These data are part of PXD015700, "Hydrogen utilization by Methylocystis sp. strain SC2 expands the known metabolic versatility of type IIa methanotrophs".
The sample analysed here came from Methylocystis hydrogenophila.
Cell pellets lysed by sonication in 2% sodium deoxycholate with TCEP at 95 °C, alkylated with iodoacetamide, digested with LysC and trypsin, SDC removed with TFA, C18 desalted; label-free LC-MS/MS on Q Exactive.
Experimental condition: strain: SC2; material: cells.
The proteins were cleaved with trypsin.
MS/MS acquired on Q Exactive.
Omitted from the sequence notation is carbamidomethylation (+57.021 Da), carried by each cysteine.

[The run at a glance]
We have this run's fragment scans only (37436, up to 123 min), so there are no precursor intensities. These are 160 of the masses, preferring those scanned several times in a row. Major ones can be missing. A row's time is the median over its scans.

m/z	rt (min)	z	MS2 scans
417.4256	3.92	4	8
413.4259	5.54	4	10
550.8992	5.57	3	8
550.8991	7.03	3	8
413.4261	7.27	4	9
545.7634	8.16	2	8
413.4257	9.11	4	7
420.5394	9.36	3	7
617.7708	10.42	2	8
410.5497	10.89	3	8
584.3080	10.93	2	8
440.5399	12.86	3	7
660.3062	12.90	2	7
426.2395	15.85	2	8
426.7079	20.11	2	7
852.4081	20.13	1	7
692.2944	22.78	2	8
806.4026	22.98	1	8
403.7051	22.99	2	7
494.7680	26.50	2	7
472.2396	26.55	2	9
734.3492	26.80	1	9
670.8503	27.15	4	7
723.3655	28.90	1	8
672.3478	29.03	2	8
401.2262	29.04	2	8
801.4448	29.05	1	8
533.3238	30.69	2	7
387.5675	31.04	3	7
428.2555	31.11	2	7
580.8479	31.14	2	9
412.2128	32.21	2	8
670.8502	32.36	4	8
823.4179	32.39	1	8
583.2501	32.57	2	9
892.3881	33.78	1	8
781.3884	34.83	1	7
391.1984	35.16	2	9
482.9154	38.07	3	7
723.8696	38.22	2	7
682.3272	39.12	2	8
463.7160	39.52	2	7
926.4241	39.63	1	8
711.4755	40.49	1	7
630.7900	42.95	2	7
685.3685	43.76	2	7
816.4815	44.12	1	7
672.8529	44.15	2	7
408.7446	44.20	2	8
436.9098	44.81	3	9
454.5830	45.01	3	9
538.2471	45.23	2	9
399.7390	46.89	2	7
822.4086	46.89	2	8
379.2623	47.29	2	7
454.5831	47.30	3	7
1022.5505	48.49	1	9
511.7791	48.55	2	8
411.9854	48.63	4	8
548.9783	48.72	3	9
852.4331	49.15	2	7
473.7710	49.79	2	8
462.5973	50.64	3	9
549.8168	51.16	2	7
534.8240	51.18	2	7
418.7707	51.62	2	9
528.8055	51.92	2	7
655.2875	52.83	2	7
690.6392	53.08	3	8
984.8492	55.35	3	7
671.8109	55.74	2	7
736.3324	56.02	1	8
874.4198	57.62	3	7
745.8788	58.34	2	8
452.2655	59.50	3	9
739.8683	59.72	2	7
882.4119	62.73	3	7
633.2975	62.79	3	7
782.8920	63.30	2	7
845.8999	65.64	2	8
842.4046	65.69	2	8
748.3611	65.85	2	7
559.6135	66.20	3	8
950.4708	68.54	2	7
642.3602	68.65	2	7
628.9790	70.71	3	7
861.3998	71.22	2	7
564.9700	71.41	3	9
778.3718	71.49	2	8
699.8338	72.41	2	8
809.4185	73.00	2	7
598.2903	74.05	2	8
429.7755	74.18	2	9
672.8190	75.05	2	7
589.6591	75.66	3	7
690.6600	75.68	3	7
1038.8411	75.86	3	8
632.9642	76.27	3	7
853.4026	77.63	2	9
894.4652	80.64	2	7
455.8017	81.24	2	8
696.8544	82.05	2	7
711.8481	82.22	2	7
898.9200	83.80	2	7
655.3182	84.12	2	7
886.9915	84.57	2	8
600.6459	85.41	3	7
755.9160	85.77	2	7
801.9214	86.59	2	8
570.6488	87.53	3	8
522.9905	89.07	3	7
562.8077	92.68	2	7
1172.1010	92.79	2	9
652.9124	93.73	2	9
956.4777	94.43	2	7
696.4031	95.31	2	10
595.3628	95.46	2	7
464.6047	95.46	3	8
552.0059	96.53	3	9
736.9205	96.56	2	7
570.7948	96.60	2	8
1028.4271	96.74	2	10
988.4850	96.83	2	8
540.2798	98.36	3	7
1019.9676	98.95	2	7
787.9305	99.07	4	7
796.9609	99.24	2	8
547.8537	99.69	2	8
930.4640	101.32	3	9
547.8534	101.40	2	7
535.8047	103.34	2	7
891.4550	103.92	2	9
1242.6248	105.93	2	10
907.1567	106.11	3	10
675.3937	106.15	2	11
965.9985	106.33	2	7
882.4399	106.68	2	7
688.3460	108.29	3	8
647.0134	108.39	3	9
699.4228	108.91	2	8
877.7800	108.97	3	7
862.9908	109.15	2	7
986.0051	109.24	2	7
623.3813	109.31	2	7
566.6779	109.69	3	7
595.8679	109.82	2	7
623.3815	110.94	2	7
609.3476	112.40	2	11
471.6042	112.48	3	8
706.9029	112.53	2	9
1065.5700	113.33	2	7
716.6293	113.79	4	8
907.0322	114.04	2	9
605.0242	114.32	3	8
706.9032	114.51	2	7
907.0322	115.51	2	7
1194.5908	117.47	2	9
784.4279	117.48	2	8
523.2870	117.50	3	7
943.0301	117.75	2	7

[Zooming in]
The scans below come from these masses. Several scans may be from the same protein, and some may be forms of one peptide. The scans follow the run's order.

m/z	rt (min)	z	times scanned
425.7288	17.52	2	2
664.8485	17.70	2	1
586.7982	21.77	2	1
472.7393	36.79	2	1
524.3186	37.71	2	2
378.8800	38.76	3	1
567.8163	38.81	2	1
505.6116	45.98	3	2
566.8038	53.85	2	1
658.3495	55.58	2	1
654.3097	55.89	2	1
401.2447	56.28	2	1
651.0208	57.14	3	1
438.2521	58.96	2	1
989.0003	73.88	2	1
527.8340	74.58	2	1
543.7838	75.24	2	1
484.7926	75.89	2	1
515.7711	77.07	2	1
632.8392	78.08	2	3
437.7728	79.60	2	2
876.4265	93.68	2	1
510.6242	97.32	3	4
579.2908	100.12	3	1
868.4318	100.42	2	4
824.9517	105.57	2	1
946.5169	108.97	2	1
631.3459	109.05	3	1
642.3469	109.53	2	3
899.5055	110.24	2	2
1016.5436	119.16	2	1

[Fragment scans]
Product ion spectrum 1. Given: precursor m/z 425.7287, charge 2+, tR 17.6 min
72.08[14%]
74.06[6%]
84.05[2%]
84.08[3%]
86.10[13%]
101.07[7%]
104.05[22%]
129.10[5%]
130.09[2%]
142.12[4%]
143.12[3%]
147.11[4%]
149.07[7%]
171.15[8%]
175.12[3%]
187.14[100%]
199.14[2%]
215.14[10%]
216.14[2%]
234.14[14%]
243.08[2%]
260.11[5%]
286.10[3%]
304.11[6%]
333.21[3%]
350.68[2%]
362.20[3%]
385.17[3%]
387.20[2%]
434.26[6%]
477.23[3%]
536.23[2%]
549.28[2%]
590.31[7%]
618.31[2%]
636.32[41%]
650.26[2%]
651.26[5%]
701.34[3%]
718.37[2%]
Proposed peptide: TISDTVSK, high, 99%
Fragment assignments: 72.08 -> V immonium | 74.06 -> a1 | 84.08 -> K-NH3 immonium | 86.10 -> L/I immonium | 129.10 -> y1-H2O | 130.09 -> y1-NH3 | 147.11 -> y1 | 187.14 -> a2 | 215.14 -> b2 | 216.14 -> y2-H2O | 234.14 -> y2 | 286.10 -> internal SDT-H2O | 304.11 -> internal SDT | 333.21 -> y3 | 434.26 -> y4 | 549.28 -> y5 | 618.31 -> y6-H2O | 636.32 -> y6

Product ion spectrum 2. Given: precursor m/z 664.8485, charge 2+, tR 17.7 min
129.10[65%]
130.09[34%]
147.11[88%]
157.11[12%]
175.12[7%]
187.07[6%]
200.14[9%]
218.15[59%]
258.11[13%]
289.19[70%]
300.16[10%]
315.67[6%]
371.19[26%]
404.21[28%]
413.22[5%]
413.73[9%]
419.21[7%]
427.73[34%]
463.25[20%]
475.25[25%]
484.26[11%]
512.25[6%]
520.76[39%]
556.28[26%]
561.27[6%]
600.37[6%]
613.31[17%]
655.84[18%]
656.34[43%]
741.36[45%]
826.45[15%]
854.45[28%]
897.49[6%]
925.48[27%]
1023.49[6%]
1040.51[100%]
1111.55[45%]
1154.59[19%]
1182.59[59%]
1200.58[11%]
Proposed peptide: RQAQEQIADAAK, high, 99%
Fragment assignments: 129.10 -> y1-H2O | 130.09 -> y1-NH3 | 147.11 -> y1 | 187.07 -> internal AD | 200.14 -> y2-H2O | 218.15 -> y2 | 258.11 -> internal QE | 289.19 -> y3 | 300.16 -> internal IAD | 371.19 -> b6++ | 404.21 -> y4 | 419.21 -> b7-NH3++ | 427.73 -> b7++ | 463.25 -> b8++ | 475.25 -> y5 | 484.26 -> b4 | 512.25 -> b9-NH3++ | 520.76 -> b9++ | 556.28 -> b10++ | 613.31 -> b5 | 655.84 -> p-H2O++ | 656.34 -> p-NH3++ | 741.36 -> b6 | 826.45 -> a7 | 854.45 -> b7 | 897.49 -> a8 | 925.48 -> b8 | 1023.49 -> b9-NH3 | 1040.51 -> b9 | 1111.55 -> b10 | 1154.59 -> y11-H2O | 1182.59 -> b11

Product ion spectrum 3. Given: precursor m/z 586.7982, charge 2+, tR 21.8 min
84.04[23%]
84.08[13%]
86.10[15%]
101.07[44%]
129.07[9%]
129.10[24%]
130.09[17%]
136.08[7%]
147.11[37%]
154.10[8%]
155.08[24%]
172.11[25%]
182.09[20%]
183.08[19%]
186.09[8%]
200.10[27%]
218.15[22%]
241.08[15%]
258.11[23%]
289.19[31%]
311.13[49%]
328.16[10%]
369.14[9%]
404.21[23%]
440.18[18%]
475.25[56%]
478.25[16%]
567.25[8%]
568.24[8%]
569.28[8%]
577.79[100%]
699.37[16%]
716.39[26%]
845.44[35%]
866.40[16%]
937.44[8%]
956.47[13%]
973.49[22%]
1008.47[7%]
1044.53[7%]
Against scan 2, the neutral mass is about 156.10 Da lighter. The peaks in common include that scan's y1, y2, y3, y4 and y5. Moved by the same mass: scan 2's b4 to 328.16 (b3 here).
Proposed peptide: QAQEQIADAAK, high, 99%
Fragment assignments: 84.04 -> E-H2O immonium | 84.08 -> K-NH3 immonium | 86.10 -> L/I immonium | 101.07 -> a1 | 129.10 -> y1-H2O | 130.09 -> y1-NH3 | 147.11 -> y1 | 172.11 -> a2 | 182.09 -> b2-H2O | 183.08 -> b2-NH3 | 200.10 -> b2 | 218.15 -> y2 | 258.11 -> internal QE | 289.19 -> y3 | 311.13 -> b3-NH3 | 328.16 -> b3 | 404.21 -> y4 | 440.18 -> b4-NH3 | 475.25 -> y5 | 478.25 -> y9-H2O++ | 567.25 -> b5-H2O | 568.24 -> b5-NH3 | 577.79 -> p-H2O++ | 699.37 -> y7-NH3 | 716.39 -> y7 | 845.44 -> y8 | 866.40 -> b8-H2O | 937.44 -> b9-H2O | 956.47 -> y9-NH3 | 973.49 -> y9 | 1008.47 -> b10-H2O | 1044.53 -> y10

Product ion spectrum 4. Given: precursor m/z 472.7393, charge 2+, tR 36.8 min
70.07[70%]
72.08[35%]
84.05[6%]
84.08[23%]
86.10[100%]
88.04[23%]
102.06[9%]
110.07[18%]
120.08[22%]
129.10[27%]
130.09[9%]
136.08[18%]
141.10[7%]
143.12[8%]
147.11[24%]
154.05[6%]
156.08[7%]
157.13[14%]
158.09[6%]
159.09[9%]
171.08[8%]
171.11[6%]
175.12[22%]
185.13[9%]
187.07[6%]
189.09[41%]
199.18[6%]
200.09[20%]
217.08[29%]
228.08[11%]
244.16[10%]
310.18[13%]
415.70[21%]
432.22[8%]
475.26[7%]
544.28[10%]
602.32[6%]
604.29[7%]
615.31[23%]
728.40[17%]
Proposed peptide: SEIAAYYK, high, 99%
Fragment assignments: 84.05 -> E-H2O immonium | 84.08 -> K-NH3 immonium | 86.10 -> L/I immonium | 102.06 -> E immonium | 129.10 -> y1-H2O | 130.09 -> y1-NH3 | 136.08 -> Y immonium | 147.11 -> y1 | 189.09 -> a2 | 217.08 -> b2 | 310.18 -> y2 | 544.28 -> y4 | 615.31 -> y5 | 728.40 -> y6

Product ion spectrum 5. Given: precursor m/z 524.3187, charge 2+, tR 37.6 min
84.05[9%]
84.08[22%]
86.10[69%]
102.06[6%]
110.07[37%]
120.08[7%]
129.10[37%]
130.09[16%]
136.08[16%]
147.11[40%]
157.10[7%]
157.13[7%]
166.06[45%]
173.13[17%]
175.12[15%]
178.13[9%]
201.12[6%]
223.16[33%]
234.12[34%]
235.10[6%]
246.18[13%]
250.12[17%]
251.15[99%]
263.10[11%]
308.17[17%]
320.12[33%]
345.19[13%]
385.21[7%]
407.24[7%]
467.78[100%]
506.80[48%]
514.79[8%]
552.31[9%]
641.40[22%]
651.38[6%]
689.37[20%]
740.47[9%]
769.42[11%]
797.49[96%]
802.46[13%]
Proposed peptide: LHGVGPQLVK, high, 99%
Fragment assignments: 84.05 -> Q-NH3 immonium | 84.08 -> K-NH3 immonium | 86.10 -> L/I immonium | 110.07 -> H immonium | 129.10 -> y1-H2O | 130.09 -> y1-NH3 | 147.11 -> y1 | 157.10 -> internal GV | 223.16 -> a2 | 246.18 -> y2 | 251.15 -> b2 | 308.17 -> b3 | 345.19 -> b7++ | 407.24 -> b4 | 467.78 -> y9++ | 641.40 -> y6 | 689.37 -> b7 | 740.47 -> y7 | 797.49 -> y8 | 802.46 -> b8

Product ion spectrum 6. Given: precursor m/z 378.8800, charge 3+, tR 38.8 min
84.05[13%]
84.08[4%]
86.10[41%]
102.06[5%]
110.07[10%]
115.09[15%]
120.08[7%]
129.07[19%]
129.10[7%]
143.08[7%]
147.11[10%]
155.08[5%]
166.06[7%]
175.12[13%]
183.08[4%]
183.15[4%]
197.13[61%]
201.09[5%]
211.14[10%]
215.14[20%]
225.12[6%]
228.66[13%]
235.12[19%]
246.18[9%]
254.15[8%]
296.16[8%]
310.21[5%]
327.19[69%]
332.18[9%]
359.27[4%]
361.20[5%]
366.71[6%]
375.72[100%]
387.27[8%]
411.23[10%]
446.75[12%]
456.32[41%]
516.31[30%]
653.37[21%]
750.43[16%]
Proposed peptide: EIAAPHELVR, high, 99%
Fragment assignments: 84.05 -> E-H2O immonium | 86.10 -> L/I immonium | 102.06 -> a1 | 110.07 -> H immonium | 115.09 -> internal AA-CO | 143.08 -> internal AA | 175.12 -> y1 | 215.14 -> a2 | 225.12 -> b2-H2O | 235.12 -> internal PH | 296.16 -> b3-H2O | 327.19 -> y5++ | 366.71 -> y6-H2O++ | 375.72 -> y6++ | 387.27 -> y3 | 411.23 -> y7++ | 446.75 -> y8++ | 516.31 -> y4 | 653.37 -> y5 | 750.43 -> y6

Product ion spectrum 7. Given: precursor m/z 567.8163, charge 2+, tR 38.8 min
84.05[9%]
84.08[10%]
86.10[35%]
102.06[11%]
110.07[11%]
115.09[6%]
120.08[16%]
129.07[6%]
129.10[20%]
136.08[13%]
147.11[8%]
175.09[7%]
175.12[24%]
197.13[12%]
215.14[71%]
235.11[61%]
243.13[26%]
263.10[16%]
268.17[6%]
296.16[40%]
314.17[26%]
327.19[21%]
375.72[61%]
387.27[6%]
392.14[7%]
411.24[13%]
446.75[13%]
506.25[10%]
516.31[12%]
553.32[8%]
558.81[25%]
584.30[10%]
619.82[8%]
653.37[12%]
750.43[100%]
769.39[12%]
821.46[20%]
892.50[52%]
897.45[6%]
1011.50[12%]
The same neutral mass as scan 6, at another charge and at about the same time. Recurring here: that scan's y3, y4, y5, y5++, y6, y6++, y7++ and y8++.
Proposed peptide: EIAAPHELVR, high, 99%
Fragment assignments: 84.05 -> E-H2O immonium | 86.10 -> L/I immonium | 102.06 -> a1 | 110.07 -> H immonium | 175.12 -> y1 | 215.14 -> a2 | 243.13 -> b2 | 296.16 -> b3-H2O | 314.17 -> b3 | 327.19 -> y5++ | 375.72 -> y6++ | 387.27 -> y3 | 411.24 -> y7++ | 446.75 -> y8++ | 516.31 -> y4 | 558.81 -> p-H2O++ | 653.37 -> y5 | 750.43 -> y6 | 821.46 -> y7 | 892.50 -> y8

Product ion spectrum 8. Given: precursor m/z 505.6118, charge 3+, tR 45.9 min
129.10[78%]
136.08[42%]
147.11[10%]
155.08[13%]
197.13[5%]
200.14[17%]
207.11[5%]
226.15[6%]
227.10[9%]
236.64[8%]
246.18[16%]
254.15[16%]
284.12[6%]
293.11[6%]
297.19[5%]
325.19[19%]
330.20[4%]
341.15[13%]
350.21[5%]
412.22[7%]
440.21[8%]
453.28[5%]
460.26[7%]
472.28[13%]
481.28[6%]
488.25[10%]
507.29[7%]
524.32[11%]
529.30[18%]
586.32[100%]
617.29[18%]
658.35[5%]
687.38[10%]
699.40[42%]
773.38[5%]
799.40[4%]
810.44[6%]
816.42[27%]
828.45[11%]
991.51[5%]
Proposed peptide: AKPGVAYELGGPEVK, high, 99%
Fragment assignments: 129.10 -> y1-H2O | 136.08 -> Y immonium | 147.11 -> y1 | 155.08 -> internal PG | 200.14 -> b2 | 226.15 -> internal KP | 227.10 -> internal PE | 236.64 -> y4++ | 246.18 -> y2 | 254.15 -> b6-NH3++ | 284.12 -> internal GPE | 293.11 -> internal YE | 297.19 -> b3 | 325.19 -> internal PGVA | 341.15 -> internal GGPE | 350.21 -> y7++ | 453.28 -> b5 | 472.28 -> y4 | 488.25 -> internal PGVAY | 507.29 -> b6-NH3 | 524.32 -> b6 | 529.30 -> y5 | 586.32 -> y6 | 617.29 -> internal PGVAYE | 658.35 -> y13++ | 687.38 -> b7 | 699.40 -> y7 | 799.40 -> b8-NH3 | 810.44 -> y8-H2O | 816.42 -> b8 | 828.45 -> y8 | 991.51 -> y9

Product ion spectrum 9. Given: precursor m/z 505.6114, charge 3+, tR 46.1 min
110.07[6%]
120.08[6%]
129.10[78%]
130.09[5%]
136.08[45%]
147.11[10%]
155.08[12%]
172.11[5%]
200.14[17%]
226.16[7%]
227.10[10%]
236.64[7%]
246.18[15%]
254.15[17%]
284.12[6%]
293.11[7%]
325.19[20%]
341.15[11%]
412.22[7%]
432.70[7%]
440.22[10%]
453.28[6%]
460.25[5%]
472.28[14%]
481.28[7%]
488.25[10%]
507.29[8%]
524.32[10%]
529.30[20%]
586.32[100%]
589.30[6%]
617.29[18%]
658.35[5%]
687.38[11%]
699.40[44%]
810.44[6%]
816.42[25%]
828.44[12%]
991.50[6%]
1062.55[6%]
Same precursor as scan 8 and at about the same time. Recurring here: scan 8's y4, y4++, y5, y6, y7, y8, y9 and y13++.
Proposed peptide: AKPGVAYELGGPEVK, high, 99%
Fragment assignments: 129.10 -> y1-H2O | 130.09 -> y1-NH3 | 136.08 -> Y immonium | 147.11 -> y1 | 155.08 -> internal PG | 200.14 -> b2 | 226.16 -> internal KP | 227.10 -> internal PE | 236.64 -> y4++ | 246.18 -> y2 | 254.15 -> b6-NH3++ | 284.12 -> internal GPE | 293.11 -> internal YE | 325.19 -> internal PGVA | 341.15 -> internal GGPE | 453.28 -> b5 | 472.28 -> y4 | 488.25 -> internal PGVAY | 507.29 -> b6-NH3 | 524.32 -> b6 | 529.30 -> y5 | 586.32 -> y6 | 617.29 -> internal PGVAYE | 658.35 -> y13++ | 687.38 -> b7 | 699.40 -> y7 | 810.44 -> y8-H2O | 816.42 -> b8 | 828.44 -> y8 | 991.50 -> y9 | 1062.55 -> y10

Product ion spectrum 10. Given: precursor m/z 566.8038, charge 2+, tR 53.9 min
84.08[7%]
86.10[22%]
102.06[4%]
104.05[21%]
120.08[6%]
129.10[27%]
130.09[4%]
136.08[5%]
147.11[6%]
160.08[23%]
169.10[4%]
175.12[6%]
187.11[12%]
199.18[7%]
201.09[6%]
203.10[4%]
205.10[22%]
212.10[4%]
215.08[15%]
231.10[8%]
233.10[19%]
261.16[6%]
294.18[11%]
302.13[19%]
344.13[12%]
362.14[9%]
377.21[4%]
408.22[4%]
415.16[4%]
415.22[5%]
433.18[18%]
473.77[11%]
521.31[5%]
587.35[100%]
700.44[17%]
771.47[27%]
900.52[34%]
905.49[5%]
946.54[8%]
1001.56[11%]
Proposed peptide: MTEALPITTR, high, 99%
Fragment assignments: 86.10 -> L/I immonium | 102.06 -> E immonium | 104.05 -> M immonium | 175.12 -> y1 | 201.09 -> internal EA | 203.10 -> internal TT | 205.10 -> a2 | 215.08 -> b2-H2O | 231.10 -> internal TE | 233.10 -> b2 | 294.18 -> y5++ | 302.13 -> internal TEA | 344.13 -> b3-H2O | 362.14 -> b3 | 377.21 -> y3 | 415.16 -> b4-H2O | 415.22 -> internal TEAL | 433.18 -> b4 | 587.35 -> y5 | 700.44 -> y6 | 771.47 -> y7 | 900.52 -> y8 | 1001.56 -> y9

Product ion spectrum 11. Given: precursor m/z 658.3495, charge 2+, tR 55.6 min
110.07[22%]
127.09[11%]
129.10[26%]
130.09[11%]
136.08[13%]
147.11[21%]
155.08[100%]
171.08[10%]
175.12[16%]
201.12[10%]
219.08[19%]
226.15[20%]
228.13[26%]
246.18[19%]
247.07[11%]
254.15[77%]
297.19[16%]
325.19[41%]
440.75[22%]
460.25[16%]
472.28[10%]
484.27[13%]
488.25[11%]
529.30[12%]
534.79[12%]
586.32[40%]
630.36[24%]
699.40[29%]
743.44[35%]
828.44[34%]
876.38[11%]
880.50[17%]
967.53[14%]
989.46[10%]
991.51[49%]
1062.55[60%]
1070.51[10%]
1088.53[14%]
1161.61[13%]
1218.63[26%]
Relative to scan 9, the neutral mass is about 199.13 Da lighter. Shared peaks include scan 9's y2, y4, y5, y6, y7, y8, y9 and y10. Moved by the same mass: scan 9's b5 to 254.15 (b3 here), b6 to 325.19 (b4 here), b7 to 488.25 (b5 here).
Proposed peptide: PGVAYELGGPEVK, high, 99%
Fragment assignments: 127.09 -> a2 | 129.10 -> y1-H2O | 130.09 -> y1-NH3 | 136.08 -> Y immonium | 147.11 -> y1 | 155.08 -> b2 | 226.15 -> a3 | 228.13 -> internal GVA | 246.18 -> y2 | 254.15 -> b3 | 297.19 -> a4 | 325.19 -> b4 | 460.25 -> a5 | 472.28 -> y4 | 488.25 -> b5 | 529.30 -> y5 | 586.32 -> y6 | 699.40 -> y7 | 828.44 -> y8 | 991.51 -> y9 | 1062.55 -> y10 | 1070.51 -> b11 | 1161.61 -> y11 | 1218.63 -> y12

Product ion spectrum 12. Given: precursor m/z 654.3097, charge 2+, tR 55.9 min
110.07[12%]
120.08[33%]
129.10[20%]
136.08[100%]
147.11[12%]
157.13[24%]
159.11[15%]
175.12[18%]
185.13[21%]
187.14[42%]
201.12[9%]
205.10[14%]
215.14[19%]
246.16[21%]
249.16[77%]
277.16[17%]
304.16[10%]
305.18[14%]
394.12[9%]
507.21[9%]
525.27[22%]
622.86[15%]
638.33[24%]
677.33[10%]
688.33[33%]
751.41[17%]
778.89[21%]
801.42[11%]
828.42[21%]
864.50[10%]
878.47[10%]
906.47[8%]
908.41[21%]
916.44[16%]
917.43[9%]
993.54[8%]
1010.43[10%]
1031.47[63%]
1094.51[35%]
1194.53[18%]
Proposed peptide: LYDDIYGYSAK, high, 99%
Fragment assignments: 129.10 -> y1-H2O | 136.08 -> Y immonium | 147.11 -> y1 | 201.12 -> y2-NH3 | 249.16 -> a2 | 277.16 -> b2 | 305.18 -> y3 | 394.12 -> internal YDD | 507.21 -> b4 | 525.27 -> y5 | 688.33 -> y6 | 801.42 -> y7 | 916.44 -> y8 | 1031.47 -> y9 | 1194.53 -> y10

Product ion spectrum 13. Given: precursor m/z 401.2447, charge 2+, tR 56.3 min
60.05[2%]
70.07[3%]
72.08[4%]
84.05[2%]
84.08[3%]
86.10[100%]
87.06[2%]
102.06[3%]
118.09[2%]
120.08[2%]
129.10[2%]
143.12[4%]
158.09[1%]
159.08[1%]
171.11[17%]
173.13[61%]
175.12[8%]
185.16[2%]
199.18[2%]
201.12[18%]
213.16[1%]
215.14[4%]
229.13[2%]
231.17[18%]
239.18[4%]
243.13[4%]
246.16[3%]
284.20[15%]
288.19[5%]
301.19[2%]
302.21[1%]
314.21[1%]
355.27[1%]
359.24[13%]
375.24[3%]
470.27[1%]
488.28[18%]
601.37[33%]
Proposed peptide: SLLEIAR, high, 99%
Fragment assignments: 60.05 -> a1 | 84.05 -> E-H2O immonium | 86.10 -> L/I immonium | 102.06 -> E immonium | 158.09 -> y1-NH3 | 173.13 -> a2 | 175.12 -> y1 | 201.12 -> b2 | 215.14 -> internal LE-CO | 229.13 -> y2-NH3 | 243.13 -> internal LE | 246.16 -> y2 | 301.19 -> y5++ | 314.21 -> b3 | 359.24 -> y3 | 470.27 -> y4-H2O | 488.28 -> y4 | 601.37 -> y5

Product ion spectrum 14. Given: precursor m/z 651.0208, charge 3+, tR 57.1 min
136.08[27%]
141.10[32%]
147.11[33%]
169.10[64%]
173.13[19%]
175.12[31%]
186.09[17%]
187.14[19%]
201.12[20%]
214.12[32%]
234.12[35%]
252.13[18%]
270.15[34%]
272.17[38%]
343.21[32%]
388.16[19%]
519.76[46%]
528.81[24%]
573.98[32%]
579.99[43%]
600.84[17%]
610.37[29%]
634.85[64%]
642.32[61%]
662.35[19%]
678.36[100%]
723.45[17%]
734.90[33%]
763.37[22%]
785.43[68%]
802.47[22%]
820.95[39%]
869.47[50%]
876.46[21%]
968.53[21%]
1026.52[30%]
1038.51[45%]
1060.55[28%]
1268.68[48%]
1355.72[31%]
Proposed peptide: VNPATISPDIEERPSVVK, high, 99%
Fragment assignments: 147.11 -> y1 | 173.13 -> y3++ | 214.12 -> b2 | 252.13 -> internal PAT-H2O | 270.15 -> internal PAT | 528.81 -> y9++ | 579.99 -> y16+++ | 634.85 -> y11++ | 678.36 -> y12++ | 734.90 -> y13++ | 785.43 -> y14++ | 820.95 -> y15++ | 869.47 -> y16++ | 1268.68 -> y11 | 1355.72 -> y12

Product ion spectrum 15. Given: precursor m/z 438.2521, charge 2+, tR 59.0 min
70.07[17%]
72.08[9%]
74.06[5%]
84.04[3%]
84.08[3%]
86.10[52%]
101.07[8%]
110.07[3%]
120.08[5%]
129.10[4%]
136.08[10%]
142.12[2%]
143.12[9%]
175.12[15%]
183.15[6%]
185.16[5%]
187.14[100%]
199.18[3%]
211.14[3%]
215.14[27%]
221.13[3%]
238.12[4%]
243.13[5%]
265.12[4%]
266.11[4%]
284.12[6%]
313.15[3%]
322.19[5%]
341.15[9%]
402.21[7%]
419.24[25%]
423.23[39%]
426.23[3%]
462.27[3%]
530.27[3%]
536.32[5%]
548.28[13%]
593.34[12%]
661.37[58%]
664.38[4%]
Proposed peptide: TIIEPFR, high, 99%
Fragment assignments: 70.07 -> P immonium | 74.06 -> a1 | 84.04 -> E-H2O immonium | 86.10 -> L/I immonium | 120.08 -> F immonium | 175.12 -> y1 | 187.14 -> a2 | 215.14 -> b2 | 243.13 -> internal IE | 322.19 -> y2 | 402.21 -> y3-NH3 | 419.24 -> y3 | 530.27 -> y4-H2O | 548.28 -> y4 | 661.37 -> y5

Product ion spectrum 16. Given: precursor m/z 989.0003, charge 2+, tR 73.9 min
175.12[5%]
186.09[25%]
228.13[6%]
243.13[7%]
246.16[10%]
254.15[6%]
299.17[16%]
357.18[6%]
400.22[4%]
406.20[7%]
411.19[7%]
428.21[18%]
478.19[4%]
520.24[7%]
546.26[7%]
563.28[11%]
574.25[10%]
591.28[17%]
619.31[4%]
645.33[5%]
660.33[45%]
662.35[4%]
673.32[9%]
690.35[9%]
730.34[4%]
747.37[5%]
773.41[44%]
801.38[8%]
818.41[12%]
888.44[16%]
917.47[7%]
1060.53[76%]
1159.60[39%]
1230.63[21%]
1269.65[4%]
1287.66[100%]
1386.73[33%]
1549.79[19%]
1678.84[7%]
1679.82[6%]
Proposed peptide: ANIEYVGAVATDLPSTEAR, high, 98%
Fragment assignments: 175.12 -> y1 | 186.09 -> b2 | 228.13 -> internal NI | 243.13 -> internal IE | 246.16 -> y2 | 299.17 -> b3 | 357.18 -> internal NIE | 400.22 -> a4 | 406.20 -> internal IEY | 411.19 -> b4-NH3 | 428.21 -> b4 | 520.24 -> internal NIEY | 546.26 -> y5-NH3 | 563.28 -> y5 | 574.25 -> b5-NH3 | 591.28 -> b5 | 660.33 -> y6 | 662.35 -> a6 | 673.32 -> b6-NH3 | 690.35 -> b6 | 730.34 -> b7-NH3 | 747.37 -> b7 | 773.41 -> y7 | 801.38 -> b8-NH3 | 818.41 -> b8 | 888.44 -> y8 | 917.47 -> b9 | 1060.53 -> y10 | 1159.60 -> y11 | 1230.63 -> y12 | 1269.65 -> y13-H2O | 1287.66 -> y13 | 1386.73 -> y14 | 1549.79 -> y15 | 1678.84 -> y16

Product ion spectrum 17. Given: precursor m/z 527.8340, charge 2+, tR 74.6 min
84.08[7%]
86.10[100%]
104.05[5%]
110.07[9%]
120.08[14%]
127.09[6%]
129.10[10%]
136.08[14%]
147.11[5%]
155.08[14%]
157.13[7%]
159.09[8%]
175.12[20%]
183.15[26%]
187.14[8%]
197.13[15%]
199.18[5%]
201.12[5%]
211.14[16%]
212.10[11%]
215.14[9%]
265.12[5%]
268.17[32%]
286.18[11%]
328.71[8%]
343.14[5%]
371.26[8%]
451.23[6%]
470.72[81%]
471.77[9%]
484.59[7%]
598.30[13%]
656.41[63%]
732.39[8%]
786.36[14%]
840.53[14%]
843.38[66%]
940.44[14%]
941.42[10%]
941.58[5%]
Proposed peptide: ITAIPLIASR, high, 99%
Fragment assignments: 86.10 -> L/I immonium | 175.12 -> y1 | 183.15 -> internal IP-CO | 187.14 -> a2 | 197.13 -> b2-H2O | 211.14 -> internal IP | 215.14 -> b2 | 268.17 -> b3-H2O | 286.18 -> b3 | 328.71 -> y6++ | 656.41 -> y6 | 840.53 -> y8 | 941.58 -> y9

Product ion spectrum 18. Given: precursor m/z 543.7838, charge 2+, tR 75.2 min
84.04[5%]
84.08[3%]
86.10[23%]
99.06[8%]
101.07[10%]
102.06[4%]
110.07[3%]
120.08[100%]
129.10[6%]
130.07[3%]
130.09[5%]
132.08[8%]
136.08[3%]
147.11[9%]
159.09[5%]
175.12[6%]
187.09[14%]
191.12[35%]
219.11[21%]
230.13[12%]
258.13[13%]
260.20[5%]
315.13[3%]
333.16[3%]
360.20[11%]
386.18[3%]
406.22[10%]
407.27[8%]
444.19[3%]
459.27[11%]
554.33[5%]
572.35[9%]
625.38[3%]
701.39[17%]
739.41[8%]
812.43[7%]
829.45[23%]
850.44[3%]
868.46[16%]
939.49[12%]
Proposed peptide: FAENAFFIK, high, 99%
Fragment assignments: 84.04 -> E-H2O immonium | 84.08 -> K-NH3 immonium | 86.10 -> L/I immonium | 102.06 -> E immonium | 120.08 -> F immonium | 129.10 -> y1-H2O | 130.09 -> y1-NH3 | 147.11 -> y1 | 191.12 -> a2 | 219.11 -> b2 | 260.20 -> y2 | 315.13 -> internal AEN | 333.16 -> internal NAF | 407.27 -> y3 | 444.19 -> b4-H2O | 554.33 -> y4 | 739.41 -> y6 | 850.44 -> y7-H2O | 868.46 -> y7 | 939.49 -> y8

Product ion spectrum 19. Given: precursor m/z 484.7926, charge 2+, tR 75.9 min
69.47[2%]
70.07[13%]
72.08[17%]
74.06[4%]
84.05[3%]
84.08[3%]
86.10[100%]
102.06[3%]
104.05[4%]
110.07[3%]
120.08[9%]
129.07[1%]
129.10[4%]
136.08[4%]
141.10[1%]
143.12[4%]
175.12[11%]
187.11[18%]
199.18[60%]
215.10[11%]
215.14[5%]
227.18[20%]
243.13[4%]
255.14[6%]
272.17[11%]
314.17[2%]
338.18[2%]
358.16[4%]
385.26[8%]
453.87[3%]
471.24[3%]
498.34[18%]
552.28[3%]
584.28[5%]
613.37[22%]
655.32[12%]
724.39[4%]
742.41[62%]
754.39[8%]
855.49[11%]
Proposed peptide: LLEDILPR, high, 99%
Fragment assignments: 70.07 -> P immonium | 84.05 -> E-H2O immonium | 86.10 -> L/I immonium | 102.06 -> E immonium | 175.12 -> y1 | 199.18 -> a2 | 215.14 -> internal LE-CO | 227.18 -> b2 | 243.13 -> internal LE | 255.14 -> y2-NH3 | 272.17 -> y2 | 358.16 -> internal LED | 385.26 -> y3 | 471.24 -> b4 | 498.34 -> y4 | 613.37 -> y5 | 724.39 -> y6-H2O | 742.41 -> y6 | 855.49 -> y7

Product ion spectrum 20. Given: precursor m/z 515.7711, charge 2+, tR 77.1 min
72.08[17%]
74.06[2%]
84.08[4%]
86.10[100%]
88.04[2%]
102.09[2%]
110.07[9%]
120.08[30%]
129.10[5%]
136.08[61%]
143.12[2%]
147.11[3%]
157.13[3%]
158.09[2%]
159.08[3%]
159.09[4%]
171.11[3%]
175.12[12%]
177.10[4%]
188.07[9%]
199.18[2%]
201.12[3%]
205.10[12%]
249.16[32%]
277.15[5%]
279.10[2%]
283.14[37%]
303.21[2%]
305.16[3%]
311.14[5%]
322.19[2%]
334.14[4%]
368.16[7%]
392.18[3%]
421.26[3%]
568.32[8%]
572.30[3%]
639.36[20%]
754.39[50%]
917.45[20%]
Proposed peptide: IYDAFVFR, high, 99%
Fragment assignments: 72.08 -> V immonium | 86.10 -> L/I immonium | 88.04 -> D immonium | 120.08 -> F immonium | 136.08 -> Y immonium | 158.09 -> y1-NH3 | 175.12 -> y1 | 249.16 -> a2 | 277.15 -> b2 | 279.10 -> internal YD | 305.16 -> y2-NH3 | 322.19 -> y2 | 334.14 -> internal DAF | 392.18 -> b3 | 421.26 -> y3 | 568.32 -> y4 | 639.36 -> y5 | 754.39 -> y6 | 917.45 -> y7

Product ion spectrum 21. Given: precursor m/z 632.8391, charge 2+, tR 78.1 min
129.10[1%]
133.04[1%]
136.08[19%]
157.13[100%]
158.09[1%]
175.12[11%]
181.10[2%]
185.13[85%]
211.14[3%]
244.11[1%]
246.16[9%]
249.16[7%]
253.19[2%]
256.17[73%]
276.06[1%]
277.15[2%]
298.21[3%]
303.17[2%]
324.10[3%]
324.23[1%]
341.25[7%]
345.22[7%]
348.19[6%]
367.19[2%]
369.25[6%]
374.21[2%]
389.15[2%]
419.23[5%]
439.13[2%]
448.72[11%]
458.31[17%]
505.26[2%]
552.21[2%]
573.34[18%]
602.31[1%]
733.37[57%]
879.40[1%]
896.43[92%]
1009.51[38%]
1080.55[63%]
Proposed peptide: AIALYCDLVAR, high, 99%
Fragment assignments: 133.04 -> C(cam) immonium | 136.08 -> Y immonium | 157.13 -> a2 | 158.09 -> y1-NH3 | 175.12 -> y1 | 185.13 -> b2 | 246.16 -> y2 | 249.16 -> internal LY-CO | 256.17 -> b3 | 276.06 -> internal CD | 277.15 -> internal LY | 298.21 -> internal IAL | 324.10 -> internal YC | 341.25 -> a4 | 345.22 -> y3 | 348.19 -> internal ALY | 367.19 -> y6++ | 369.25 -> b4 | 389.15 -> internal CDL | 439.13 -> internal YCD | 448.72 -> y7++ | 458.31 -> y4 | 505.26 -> y8++ | 552.21 -> internal LYCD | 573.34 -> y5 | 733.37 -> y6 | 879.40 -> y7-NH3 | 896.43 -> y7 | 1009.51 -> y8 | 1080.55 -> y9

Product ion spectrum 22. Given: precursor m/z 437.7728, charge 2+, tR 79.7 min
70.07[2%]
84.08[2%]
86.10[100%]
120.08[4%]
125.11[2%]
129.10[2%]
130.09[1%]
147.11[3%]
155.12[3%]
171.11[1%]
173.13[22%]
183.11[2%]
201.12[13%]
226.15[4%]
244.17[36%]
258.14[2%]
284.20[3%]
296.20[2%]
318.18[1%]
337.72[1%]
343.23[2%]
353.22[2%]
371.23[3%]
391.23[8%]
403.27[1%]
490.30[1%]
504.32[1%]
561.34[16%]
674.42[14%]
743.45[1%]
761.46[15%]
Proposed peptide: LSLGLFPK, high, 99%
Fragment assignments: 70.07 -> P immonium | 84.08 -> K-NH3 immonium | 86.10 -> L/I immonium | 120.08 -> F immonium | 129.10 -> y1-H2O | 130.09 -> y1-NH3 | 147.11 -> y1 | 171.11 -> internal LG | 173.13 -> a2 | 183.11 -> b2-H2O | 201.12 -> b2 | 226.15 -> y2-H2O | 244.17 -> y2 | 258.14 -> internal SLG | 284.20 -> internal LGL | 296.20 -> b3-H2O | 318.18 -> internal GLF | 337.72 -> y6++ | 343.23 -> a4 | 353.22 -> b4-H2O | 371.23 -> b4 | 391.23 -> y3 | 504.32 -> y4 | 561.34 -> y5 | 674.42 -> y6 | 743.45 -> y7-H2O | 761.46 -> y7

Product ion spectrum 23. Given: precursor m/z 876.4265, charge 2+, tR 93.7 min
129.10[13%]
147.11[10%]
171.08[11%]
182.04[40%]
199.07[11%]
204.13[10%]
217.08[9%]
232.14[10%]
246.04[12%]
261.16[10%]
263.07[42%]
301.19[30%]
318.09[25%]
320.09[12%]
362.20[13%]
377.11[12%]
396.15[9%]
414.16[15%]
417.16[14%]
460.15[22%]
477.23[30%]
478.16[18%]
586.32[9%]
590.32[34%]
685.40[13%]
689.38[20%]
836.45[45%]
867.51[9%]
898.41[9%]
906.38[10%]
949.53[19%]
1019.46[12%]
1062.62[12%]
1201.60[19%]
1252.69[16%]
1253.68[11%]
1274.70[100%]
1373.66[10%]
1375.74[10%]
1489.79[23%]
Proposed peptide: DM(ox)GGTPDLIFVIDTNK, high, 99%
Fragment assignments: 129.10 -> y1-H2O | 147.11 -> y1 | 199.07 -> b2-CH4SO | 217.08 -> internal DT | 261.16 -> y2 | 263.07 -> b2 | 320.09 -> b3 | 362.20 -> y3 | 377.11 -> b4 | 414.16 -> b5-CH4SO | 460.15 -> b5-H2O | 477.23 -> y4 | 478.16 -> b5 | 586.32 -> internal PDLIF | 590.32 -> y5 | 689.38 -> y6 | 836.45 -> y7 | 898.41 -> b9-H2O | 949.53 -> y8 | 1062.62 -> y9 | 1274.70 -> y11 | 1375.74 -> y12 | 1489.79 -> y14

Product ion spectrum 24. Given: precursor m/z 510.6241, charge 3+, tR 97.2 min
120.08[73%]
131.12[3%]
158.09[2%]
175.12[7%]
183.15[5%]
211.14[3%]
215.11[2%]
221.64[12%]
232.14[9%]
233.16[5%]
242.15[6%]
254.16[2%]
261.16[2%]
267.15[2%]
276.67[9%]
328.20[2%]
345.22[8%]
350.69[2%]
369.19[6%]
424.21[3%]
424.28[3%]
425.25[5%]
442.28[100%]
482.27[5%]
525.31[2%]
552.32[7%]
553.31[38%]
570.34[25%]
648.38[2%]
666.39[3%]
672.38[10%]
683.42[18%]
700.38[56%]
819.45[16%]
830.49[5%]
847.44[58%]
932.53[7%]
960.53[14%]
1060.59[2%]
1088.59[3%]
Proposed peptide: RPDLAFFLQPLGR, high, 99%
Fragment assignments: 120.08 -> F immonium | 158.09 -> y1-NH3 | 175.12 -> y1 | 183.15 -> internal PL-CO | 211.14 -> internal PL | 215.11 -> y2-NH3 | 221.64 -> y4++ | 232.14 -> y2 | 233.16 -> internal FL-CO | 242.15 -> internal LQ | 254.16 -> b2 | 261.16 -> internal FL | 328.20 -> y3-NH3 | 345.22 -> y3 | 350.69 -> b6++ | 369.19 -> b3 | 425.25 -> y4-NH3 | 442.28 -> y4 | 482.27 -> b4 | 525.31 -> a5 | 553.31 -> b5 | 570.34 -> y5 | 666.39 -> y6-NH3 | 672.38 -> a6 | 683.42 -> y6 | 700.38 -> b6 | 819.45 -> a7 | 830.49 -> y7 | 847.44 -> b7 | 932.53 -> a8 | 960.53 -> b8 | 1060.59 -> a9 | 1088.59 -> b9

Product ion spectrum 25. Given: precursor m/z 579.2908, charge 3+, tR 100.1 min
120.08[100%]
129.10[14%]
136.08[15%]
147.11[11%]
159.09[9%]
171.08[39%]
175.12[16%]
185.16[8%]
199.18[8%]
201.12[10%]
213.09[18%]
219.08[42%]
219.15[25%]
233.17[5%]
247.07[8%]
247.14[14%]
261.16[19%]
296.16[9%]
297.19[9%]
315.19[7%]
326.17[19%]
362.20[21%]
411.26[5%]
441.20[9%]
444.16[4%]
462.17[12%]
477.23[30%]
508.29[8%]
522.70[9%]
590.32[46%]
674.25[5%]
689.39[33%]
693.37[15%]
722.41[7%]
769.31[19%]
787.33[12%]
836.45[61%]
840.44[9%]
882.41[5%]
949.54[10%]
Relative to scan 23, this peptide measures about 15.99 Da lighter. Recurring here: scan 23's y1, y2, y3, y4, y5, y6, y7 and y8. Moved by the same mass: that scan's b2 to 247.07, b5 to 462.17.
Proposed peptide: DMGGTPDLIFVIDTNK, high, 99%
Fragment assignments: 120.08 -> F immonium | 129.10 -> y1-H2O | 147.11 -> y1 | 213.09 -> internal PD | 219.08 -> a2 | 219.15 -> internal FV-CO | 247.07 -> b2 | 247.14 -> internal FV | 261.16 -> y2 | 326.17 -> internal PDL | 362.20 -> y3 | 444.16 -> b5-H2O | 462.17 -> b5 | 477.23 -> y4 | 590.32 -> y5 | 674.25 -> b7 | 689.39 -> y6 | 769.31 -> b8-H2O | 787.33 -> b8 | 836.45 -> y7 | 882.41 -> b9-H2O | 949.54 -> y8

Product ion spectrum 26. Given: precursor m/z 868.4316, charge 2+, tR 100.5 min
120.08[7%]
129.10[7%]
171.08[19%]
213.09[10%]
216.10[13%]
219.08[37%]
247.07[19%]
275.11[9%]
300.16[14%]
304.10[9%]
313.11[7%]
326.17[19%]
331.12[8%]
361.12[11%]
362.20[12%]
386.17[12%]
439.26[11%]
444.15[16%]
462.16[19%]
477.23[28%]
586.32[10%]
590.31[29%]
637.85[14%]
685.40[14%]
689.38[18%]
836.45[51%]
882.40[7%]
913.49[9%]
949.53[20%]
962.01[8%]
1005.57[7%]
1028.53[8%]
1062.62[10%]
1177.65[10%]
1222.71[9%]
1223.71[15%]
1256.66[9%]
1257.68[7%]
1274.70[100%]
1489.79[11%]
The same neutral mass as scan 25, at another charge and at about the same time. Shared peaks include that scan's b2, b5, y3, y4, y5, y6, y7 and y8.
Proposed peptide: DMGGTPDLIFVIDTNK, high, 99%
Fragment assignments: 120.08 -> F immonium | 129.10 -> y1-H2O | 213.09 -> internal PD | 216.10 -> internal TN | 219.08 -> a2 | 247.07 -> b2 | 304.10 -> b3 | 313.11 -> internal DTN-H2O | 326.17 -> internal PDL | 331.12 -> internal DTN | 361.12 -> b4 | 362.20 -> y3 | 439.26 -> internal PDLI | 444.15 -> b5-H2O | 462.16 -> b5 | 477.23 -> y4 | 586.32 -> internal PDLIF | 590.31 -> y5 | 637.85 -> y11++ | 685.40 -> internal PDLIFV | 689.38 -> y6 | 836.45 -> y7 | 882.40 -> b9-H2O | 949.53 -> y8 | 1062.62 -> y9 | 1177.65 -> y10 | 1257.68 -> y11-NH3 | 1274.70 -> y11 | 1489.79 -> y14

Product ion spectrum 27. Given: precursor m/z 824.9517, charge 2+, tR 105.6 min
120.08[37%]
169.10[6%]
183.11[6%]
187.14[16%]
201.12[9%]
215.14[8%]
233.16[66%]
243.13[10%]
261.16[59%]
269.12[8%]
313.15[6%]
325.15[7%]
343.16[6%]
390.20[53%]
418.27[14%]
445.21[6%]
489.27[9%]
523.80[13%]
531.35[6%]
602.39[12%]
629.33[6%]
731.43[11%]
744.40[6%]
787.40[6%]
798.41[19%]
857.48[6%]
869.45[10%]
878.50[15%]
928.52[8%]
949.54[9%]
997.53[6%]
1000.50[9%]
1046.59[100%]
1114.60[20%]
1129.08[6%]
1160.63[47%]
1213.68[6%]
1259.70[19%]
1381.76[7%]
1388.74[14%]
Proposed peptide: FLEVNPAFEAITGLK, high, 99%
Fragment assignments: 120.08 -> F immonium | 169.10 -> internal PA | 187.14 -> internal IT-CO | 215.14 -> internal IT | 233.16 -> a2 | 243.13 -> internal LE | 261.16 -> b2 | 325.15 -> internal EVN-H2O | 343.16 -> internal EVN | 390.20 -> b3 | 418.27 -> y4 | 445.21 -> internal PAFE | 489.27 -> b4 | 523.80 -> y10++ | 531.35 -> y5 | 602.39 -> y6 | 629.33 -> internal PAFEAI | 731.43 -> y7 | 878.50 -> y8 | 949.54 -> y9 | 1046.59 -> y10 | 1160.63 -> y11 | 1259.70 -> y12 | 1388.74 -> y13

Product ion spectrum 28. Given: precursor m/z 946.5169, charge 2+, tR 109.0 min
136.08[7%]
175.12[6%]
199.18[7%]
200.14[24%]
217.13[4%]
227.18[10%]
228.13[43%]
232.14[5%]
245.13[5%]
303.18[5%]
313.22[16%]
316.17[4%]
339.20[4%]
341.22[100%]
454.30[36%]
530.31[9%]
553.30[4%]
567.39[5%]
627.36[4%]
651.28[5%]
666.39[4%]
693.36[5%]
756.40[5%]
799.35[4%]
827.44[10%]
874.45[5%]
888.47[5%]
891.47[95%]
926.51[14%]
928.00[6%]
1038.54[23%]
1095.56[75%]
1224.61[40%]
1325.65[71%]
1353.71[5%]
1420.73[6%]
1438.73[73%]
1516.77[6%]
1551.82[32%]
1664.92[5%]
Proposed peptide: NLLILTEGFPTYGGLAGR, high, 99%
Fragment assignments: 136.08 -> Y immonium | 175.12 -> y1 | 199.18 -> internal LL-CO | 200.14 -> a2 | 217.13 -> internal FP-CO | 227.18 -> internal LL | 228.13 -> b2 | 232.14 -> y2 | 245.13 -> internal FP | 303.18 -> y3 | 313.22 -> a3 | 341.22 -> b3 | 454.30 -> b4 | 567.39 -> b5 | 693.36 -> y7 | 874.45 -> y9-NH3 | 891.47 -> y9 | 1038.54 -> y10 | 1095.56 -> y11 | 1224.61 -> y12 | 1325.65 -> y13 | 1420.73 -> y14-H2O | 1438.73 -> y14 | 1551.82 -> y15

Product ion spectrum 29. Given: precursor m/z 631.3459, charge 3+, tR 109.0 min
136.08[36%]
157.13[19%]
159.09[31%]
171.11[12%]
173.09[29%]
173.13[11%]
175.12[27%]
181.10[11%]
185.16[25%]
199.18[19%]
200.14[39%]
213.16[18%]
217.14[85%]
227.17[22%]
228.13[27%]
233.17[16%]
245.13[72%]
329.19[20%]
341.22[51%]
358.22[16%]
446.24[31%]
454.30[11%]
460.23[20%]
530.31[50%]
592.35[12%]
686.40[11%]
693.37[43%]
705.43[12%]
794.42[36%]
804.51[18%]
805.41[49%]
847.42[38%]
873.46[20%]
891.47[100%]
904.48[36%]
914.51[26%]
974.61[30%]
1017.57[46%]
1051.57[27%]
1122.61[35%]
The same neutral mass as scan 28, in a different charge state and at about the same time. Shared peaks include scan 28's b2, b3, b4, y1, y7 and y9.
Proposed peptide: NLLILTEGFPTYGGLAGR, fairly high, 90%
Fragment assignments: 136.08 -> Y immonium | 175.12 -> y1 | 200.14 -> a2 | 228.13 -> b2 | 341.22 -> b3 | 446.24 -> y9++ | 454.30 -> b4 | 530.31 -> y6 | 693.37 -> y7 | 794.42 -> y8 | 873.46 -> y9-H2O | 891.47 -> y9

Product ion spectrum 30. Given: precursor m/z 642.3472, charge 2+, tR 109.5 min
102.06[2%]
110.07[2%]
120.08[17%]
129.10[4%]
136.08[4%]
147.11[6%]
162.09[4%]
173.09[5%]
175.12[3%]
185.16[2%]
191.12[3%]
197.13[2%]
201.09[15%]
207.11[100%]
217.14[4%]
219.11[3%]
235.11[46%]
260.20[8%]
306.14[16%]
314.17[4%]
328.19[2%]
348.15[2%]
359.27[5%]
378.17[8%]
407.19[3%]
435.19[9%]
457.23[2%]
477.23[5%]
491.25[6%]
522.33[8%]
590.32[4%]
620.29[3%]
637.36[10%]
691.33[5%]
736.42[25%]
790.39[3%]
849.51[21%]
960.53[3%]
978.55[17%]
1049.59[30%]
Proposed peptide: SFAEIVDYVLK, high, 99%
Fragment assignments: 102.06 -> E immonium | 120.08 -> F immonium | 129.10 -> y1-H2O | 136.08 -> Y immonium | 147.11 -> y1 | 173.09 -> internal AE-CO | 191.12 -> internal FA-CO | 201.09 -> internal AE | 207.11 -> a2 | 219.11 -> internal FA | 235.11 -> b2 | 260.20 -> y2 | 306.14 -> b3 | 314.17 -> internal AEI | 328.19 -> internal IVD | 348.15 -> internal FAE | 359.27 -> y3 | 378.17 -> internal VDY | 407.19 -> a4 | 435.19 -> b4 | 457.23 -> internal EIVD | 477.23 -> internal VDYV | 491.25 -> internal IVDY | 522.33 -> y4 | 590.32 -> y10-NH3++ | 637.36 -> y5 | 736.42 -> y6 | 849.51 -> y7 | 960.53 -> y8-H2O | 978.55 -> y8 | 1049.59 -> y9

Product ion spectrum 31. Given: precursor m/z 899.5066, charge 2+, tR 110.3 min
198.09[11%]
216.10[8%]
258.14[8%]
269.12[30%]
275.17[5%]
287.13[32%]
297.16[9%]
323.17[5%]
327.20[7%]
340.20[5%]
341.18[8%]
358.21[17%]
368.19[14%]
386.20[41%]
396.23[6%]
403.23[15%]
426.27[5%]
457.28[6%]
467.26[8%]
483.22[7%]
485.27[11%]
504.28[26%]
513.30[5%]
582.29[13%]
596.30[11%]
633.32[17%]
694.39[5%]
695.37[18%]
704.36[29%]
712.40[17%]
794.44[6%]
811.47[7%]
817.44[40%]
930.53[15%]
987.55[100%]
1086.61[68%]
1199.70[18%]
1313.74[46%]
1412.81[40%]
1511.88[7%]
Proposed peptide: GASAVVNLVGILAETGAQK, high, 99%
Fragment assignments: 198.09 -> b3-H2O | 216.10 -> b3 | 258.14 -> y2-NH3 | 269.12 -> b4-H2O | 275.17 -> y2 | 287.13 -> b4 | 327.20 -> internal VNL | 358.21 -> a5 | 368.19 -> b5-H2O | 386.20 -> b5 | 403.23 -> y4 | 426.27 -> internal VVNL | 457.28 -> a6 | 467.26 -> b6-H2O | 485.27 -> b6 | 504.28 -> y5 | 582.29 -> b7-NH3 | 633.32 -> y6 | 694.39 -> b8-H2O | 695.37 -> b8-NH3 | 704.36 -> y7 | 712.40 -> b8 | 794.44 -> b9-NH3 | 811.47 -> b9 | 817.44 -> y8 | 930.53 -> y9 | 987.55 -> y10 | 1086.61 -> y11 | 1199.70 -> y12 | 1313.74 -> y13 | 1412.81 -> y14 | 1511.88 -> y15

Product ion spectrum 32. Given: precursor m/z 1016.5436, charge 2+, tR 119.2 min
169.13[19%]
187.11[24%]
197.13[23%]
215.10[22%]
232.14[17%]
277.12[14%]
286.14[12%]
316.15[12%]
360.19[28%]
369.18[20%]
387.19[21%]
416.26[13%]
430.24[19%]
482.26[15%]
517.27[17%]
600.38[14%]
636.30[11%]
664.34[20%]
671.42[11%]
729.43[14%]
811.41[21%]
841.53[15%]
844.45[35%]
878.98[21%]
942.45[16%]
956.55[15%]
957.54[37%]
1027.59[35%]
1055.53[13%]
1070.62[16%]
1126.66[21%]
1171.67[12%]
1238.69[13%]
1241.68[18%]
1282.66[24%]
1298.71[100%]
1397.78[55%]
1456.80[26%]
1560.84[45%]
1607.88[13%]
Proposed peptide: FQPVYVGDVADAVAIALAGR, high, 99%
Fragment assignments: 169.13 -> internal PV-CO | 187.11 -> internal DV-CO | 197.13 -> internal PV | 215.10 -> internal DV | 232.14 -> y2 | 286.14 -> internal DVA | 360.19 -> internal PVY | 416.26 -> y4 | 600.38 -> y6 | 671.42 -> y7 | 841.53 -> y9 | 878.98 -> y18++ | 956.55 -> y10 | 1027.59 -> y11 | 1126.66 -> y12 | 1241.68 -> y13 | 1298.71 -> y14 | 1397.78 -> y15 | 1560.84 -> y16

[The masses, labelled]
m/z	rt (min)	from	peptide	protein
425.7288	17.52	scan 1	TISDTVSK	rpsB
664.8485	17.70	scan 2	RQAQEQIADAAK	rpsB
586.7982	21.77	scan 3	QAQEQIADAAK	rpsB
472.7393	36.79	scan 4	SEIAAYYK	L,D-transpeptidase family protein (A0ABX6EKU0)
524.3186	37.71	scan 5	LHGVGPQLVK	rpsB
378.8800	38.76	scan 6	EIAAPHELVR	Tryptophanase (A0ABX6EFD7)
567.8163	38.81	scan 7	EIAAPHELVR	Tryptophanase (A0ABX6EFD7)
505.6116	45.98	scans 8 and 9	AKPGVAYELGGPEVK	Complex I NDUFA9 subunit family protein (A0ABX6EI10)
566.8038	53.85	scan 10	MTEALPITTR	Tryptophanase (A0ABX6EFD7)
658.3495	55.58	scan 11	PGVAYELGGPEVK	Complex I NDUFA9 subunit family protein (A0ABX6EI10)
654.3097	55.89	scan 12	LYDDIYGYSAK	L,D-transpeptidase family protein (A0ABX6EKU0)
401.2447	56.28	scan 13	SLLEIAR	a variant or close relative of Tryptophanase (A0ABX6EFD7)
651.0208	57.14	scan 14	VNPATISPDIEERPSVVK	L,D-transpeptidase family protein (A0ABX6EKU0)
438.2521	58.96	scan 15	TIIEPFR	Tryptophanase (A0ABX6EFD7)
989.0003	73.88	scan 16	ANIEYVGAVATDLPSTEAR	Tryptophanase (A0ABX6EFD7)
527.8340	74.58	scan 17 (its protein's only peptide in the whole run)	ITAIPLIASR	LysR family transcriptional regulator (A0ABX6EIB7) (rests on one peptide)
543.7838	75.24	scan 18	FAENAFFIK	Tryptophanase (A0ABX6EFD7)
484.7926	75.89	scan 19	LLEDILPR	Blue-light-activated histidine kinase (A0A3G8M3Y6)
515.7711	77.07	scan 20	IYDAFVFR	Blue-light-activated histidine kinase (A0A3G8M3Y6)
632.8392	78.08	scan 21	AIALYCDLVAR	rpsB
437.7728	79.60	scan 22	LSLGLFPK	Complex I NDUFA9 subunit family protein (A0ABX6EI10)
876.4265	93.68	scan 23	DM(ox)GGTPDLIFVIDTNK	rpsB
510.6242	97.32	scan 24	RPDLAFFLQPLGR	Complex I NDUFA9 subunit family protein (A0ABX6EI10)
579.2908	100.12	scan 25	DMGGTPDLIFVIDTNK	rpsB
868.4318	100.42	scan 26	DMGGTPDLIFVIDTNK	rpsB
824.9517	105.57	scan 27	FLEVNPAFEAITGLK	Blue-light-activated histidine kinase (A0A3G8M3Y6)
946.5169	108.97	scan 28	NLLILTEGFPTYGGLAGR	Tryptophanase (A0ABX6EFD7)
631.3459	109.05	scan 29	NLLILTEGFPTYGGLAGR	Tryptophanase (A0ABX6EFD7)
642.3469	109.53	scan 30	SFAEIVDYVLK	Complex I NDUFA9 subunit family protein (A0ABX6EI10)
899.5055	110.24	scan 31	GASAVVNLVGILAETGAQK	Complex I NDUFA9 subunit family protein (A0ABX6EI10)
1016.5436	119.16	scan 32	FQPVYVGDVADAVAIALAGR	Complex I NDUFA9 subunit family protein (A0ABX6EI10)

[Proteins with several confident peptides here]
- Scans 1, 2, 3, 5, 21, 23, 25 and 26: 6 peptides of Small ribosomal subunit protein uS2 (rpsB, A0A3G8M3G0, Methylocystis rosea). These scans cover residues 58-65, 76-87, 154-169, 210-220 and 292-301 of its 350 residues.
- Scans 4, 12 and 14: 3 peptides of L,D-transpeptidase family protein (F7D13_15965, A0ABX6EKU0, Methylocystis rosea). These scans cover residues 133-140, 208-225 and 514-524 of its 531 residues.
- Scans 6, 7, 10, 13, 15, 16, 18, 28 and 29: 7 peptides of Tryptophanase (F7D13_04860, A0ABX6EFD7, Methylocystis rosea) or of its close relatives.
- Scans 8, 9, 11, 22, 24, 30, 31 and 32: 7 peptides of Complex I NDUFA9 subunit family protein (F7D13_10435, A0ABX6EI10, Methylocystis rosea). These scans cover residues 45-57, 80-98, 194-239 and 268-275 of its 343 residues.
- Scans 19, 20 and 27: 3 peptides of Blue-light-activated histidine kinase (EHO51_02155, A0A3G8M3Y6, Methylocystis rosea). These scans cover residues 197-204, 456-470 and 514-521 of its 750 residues.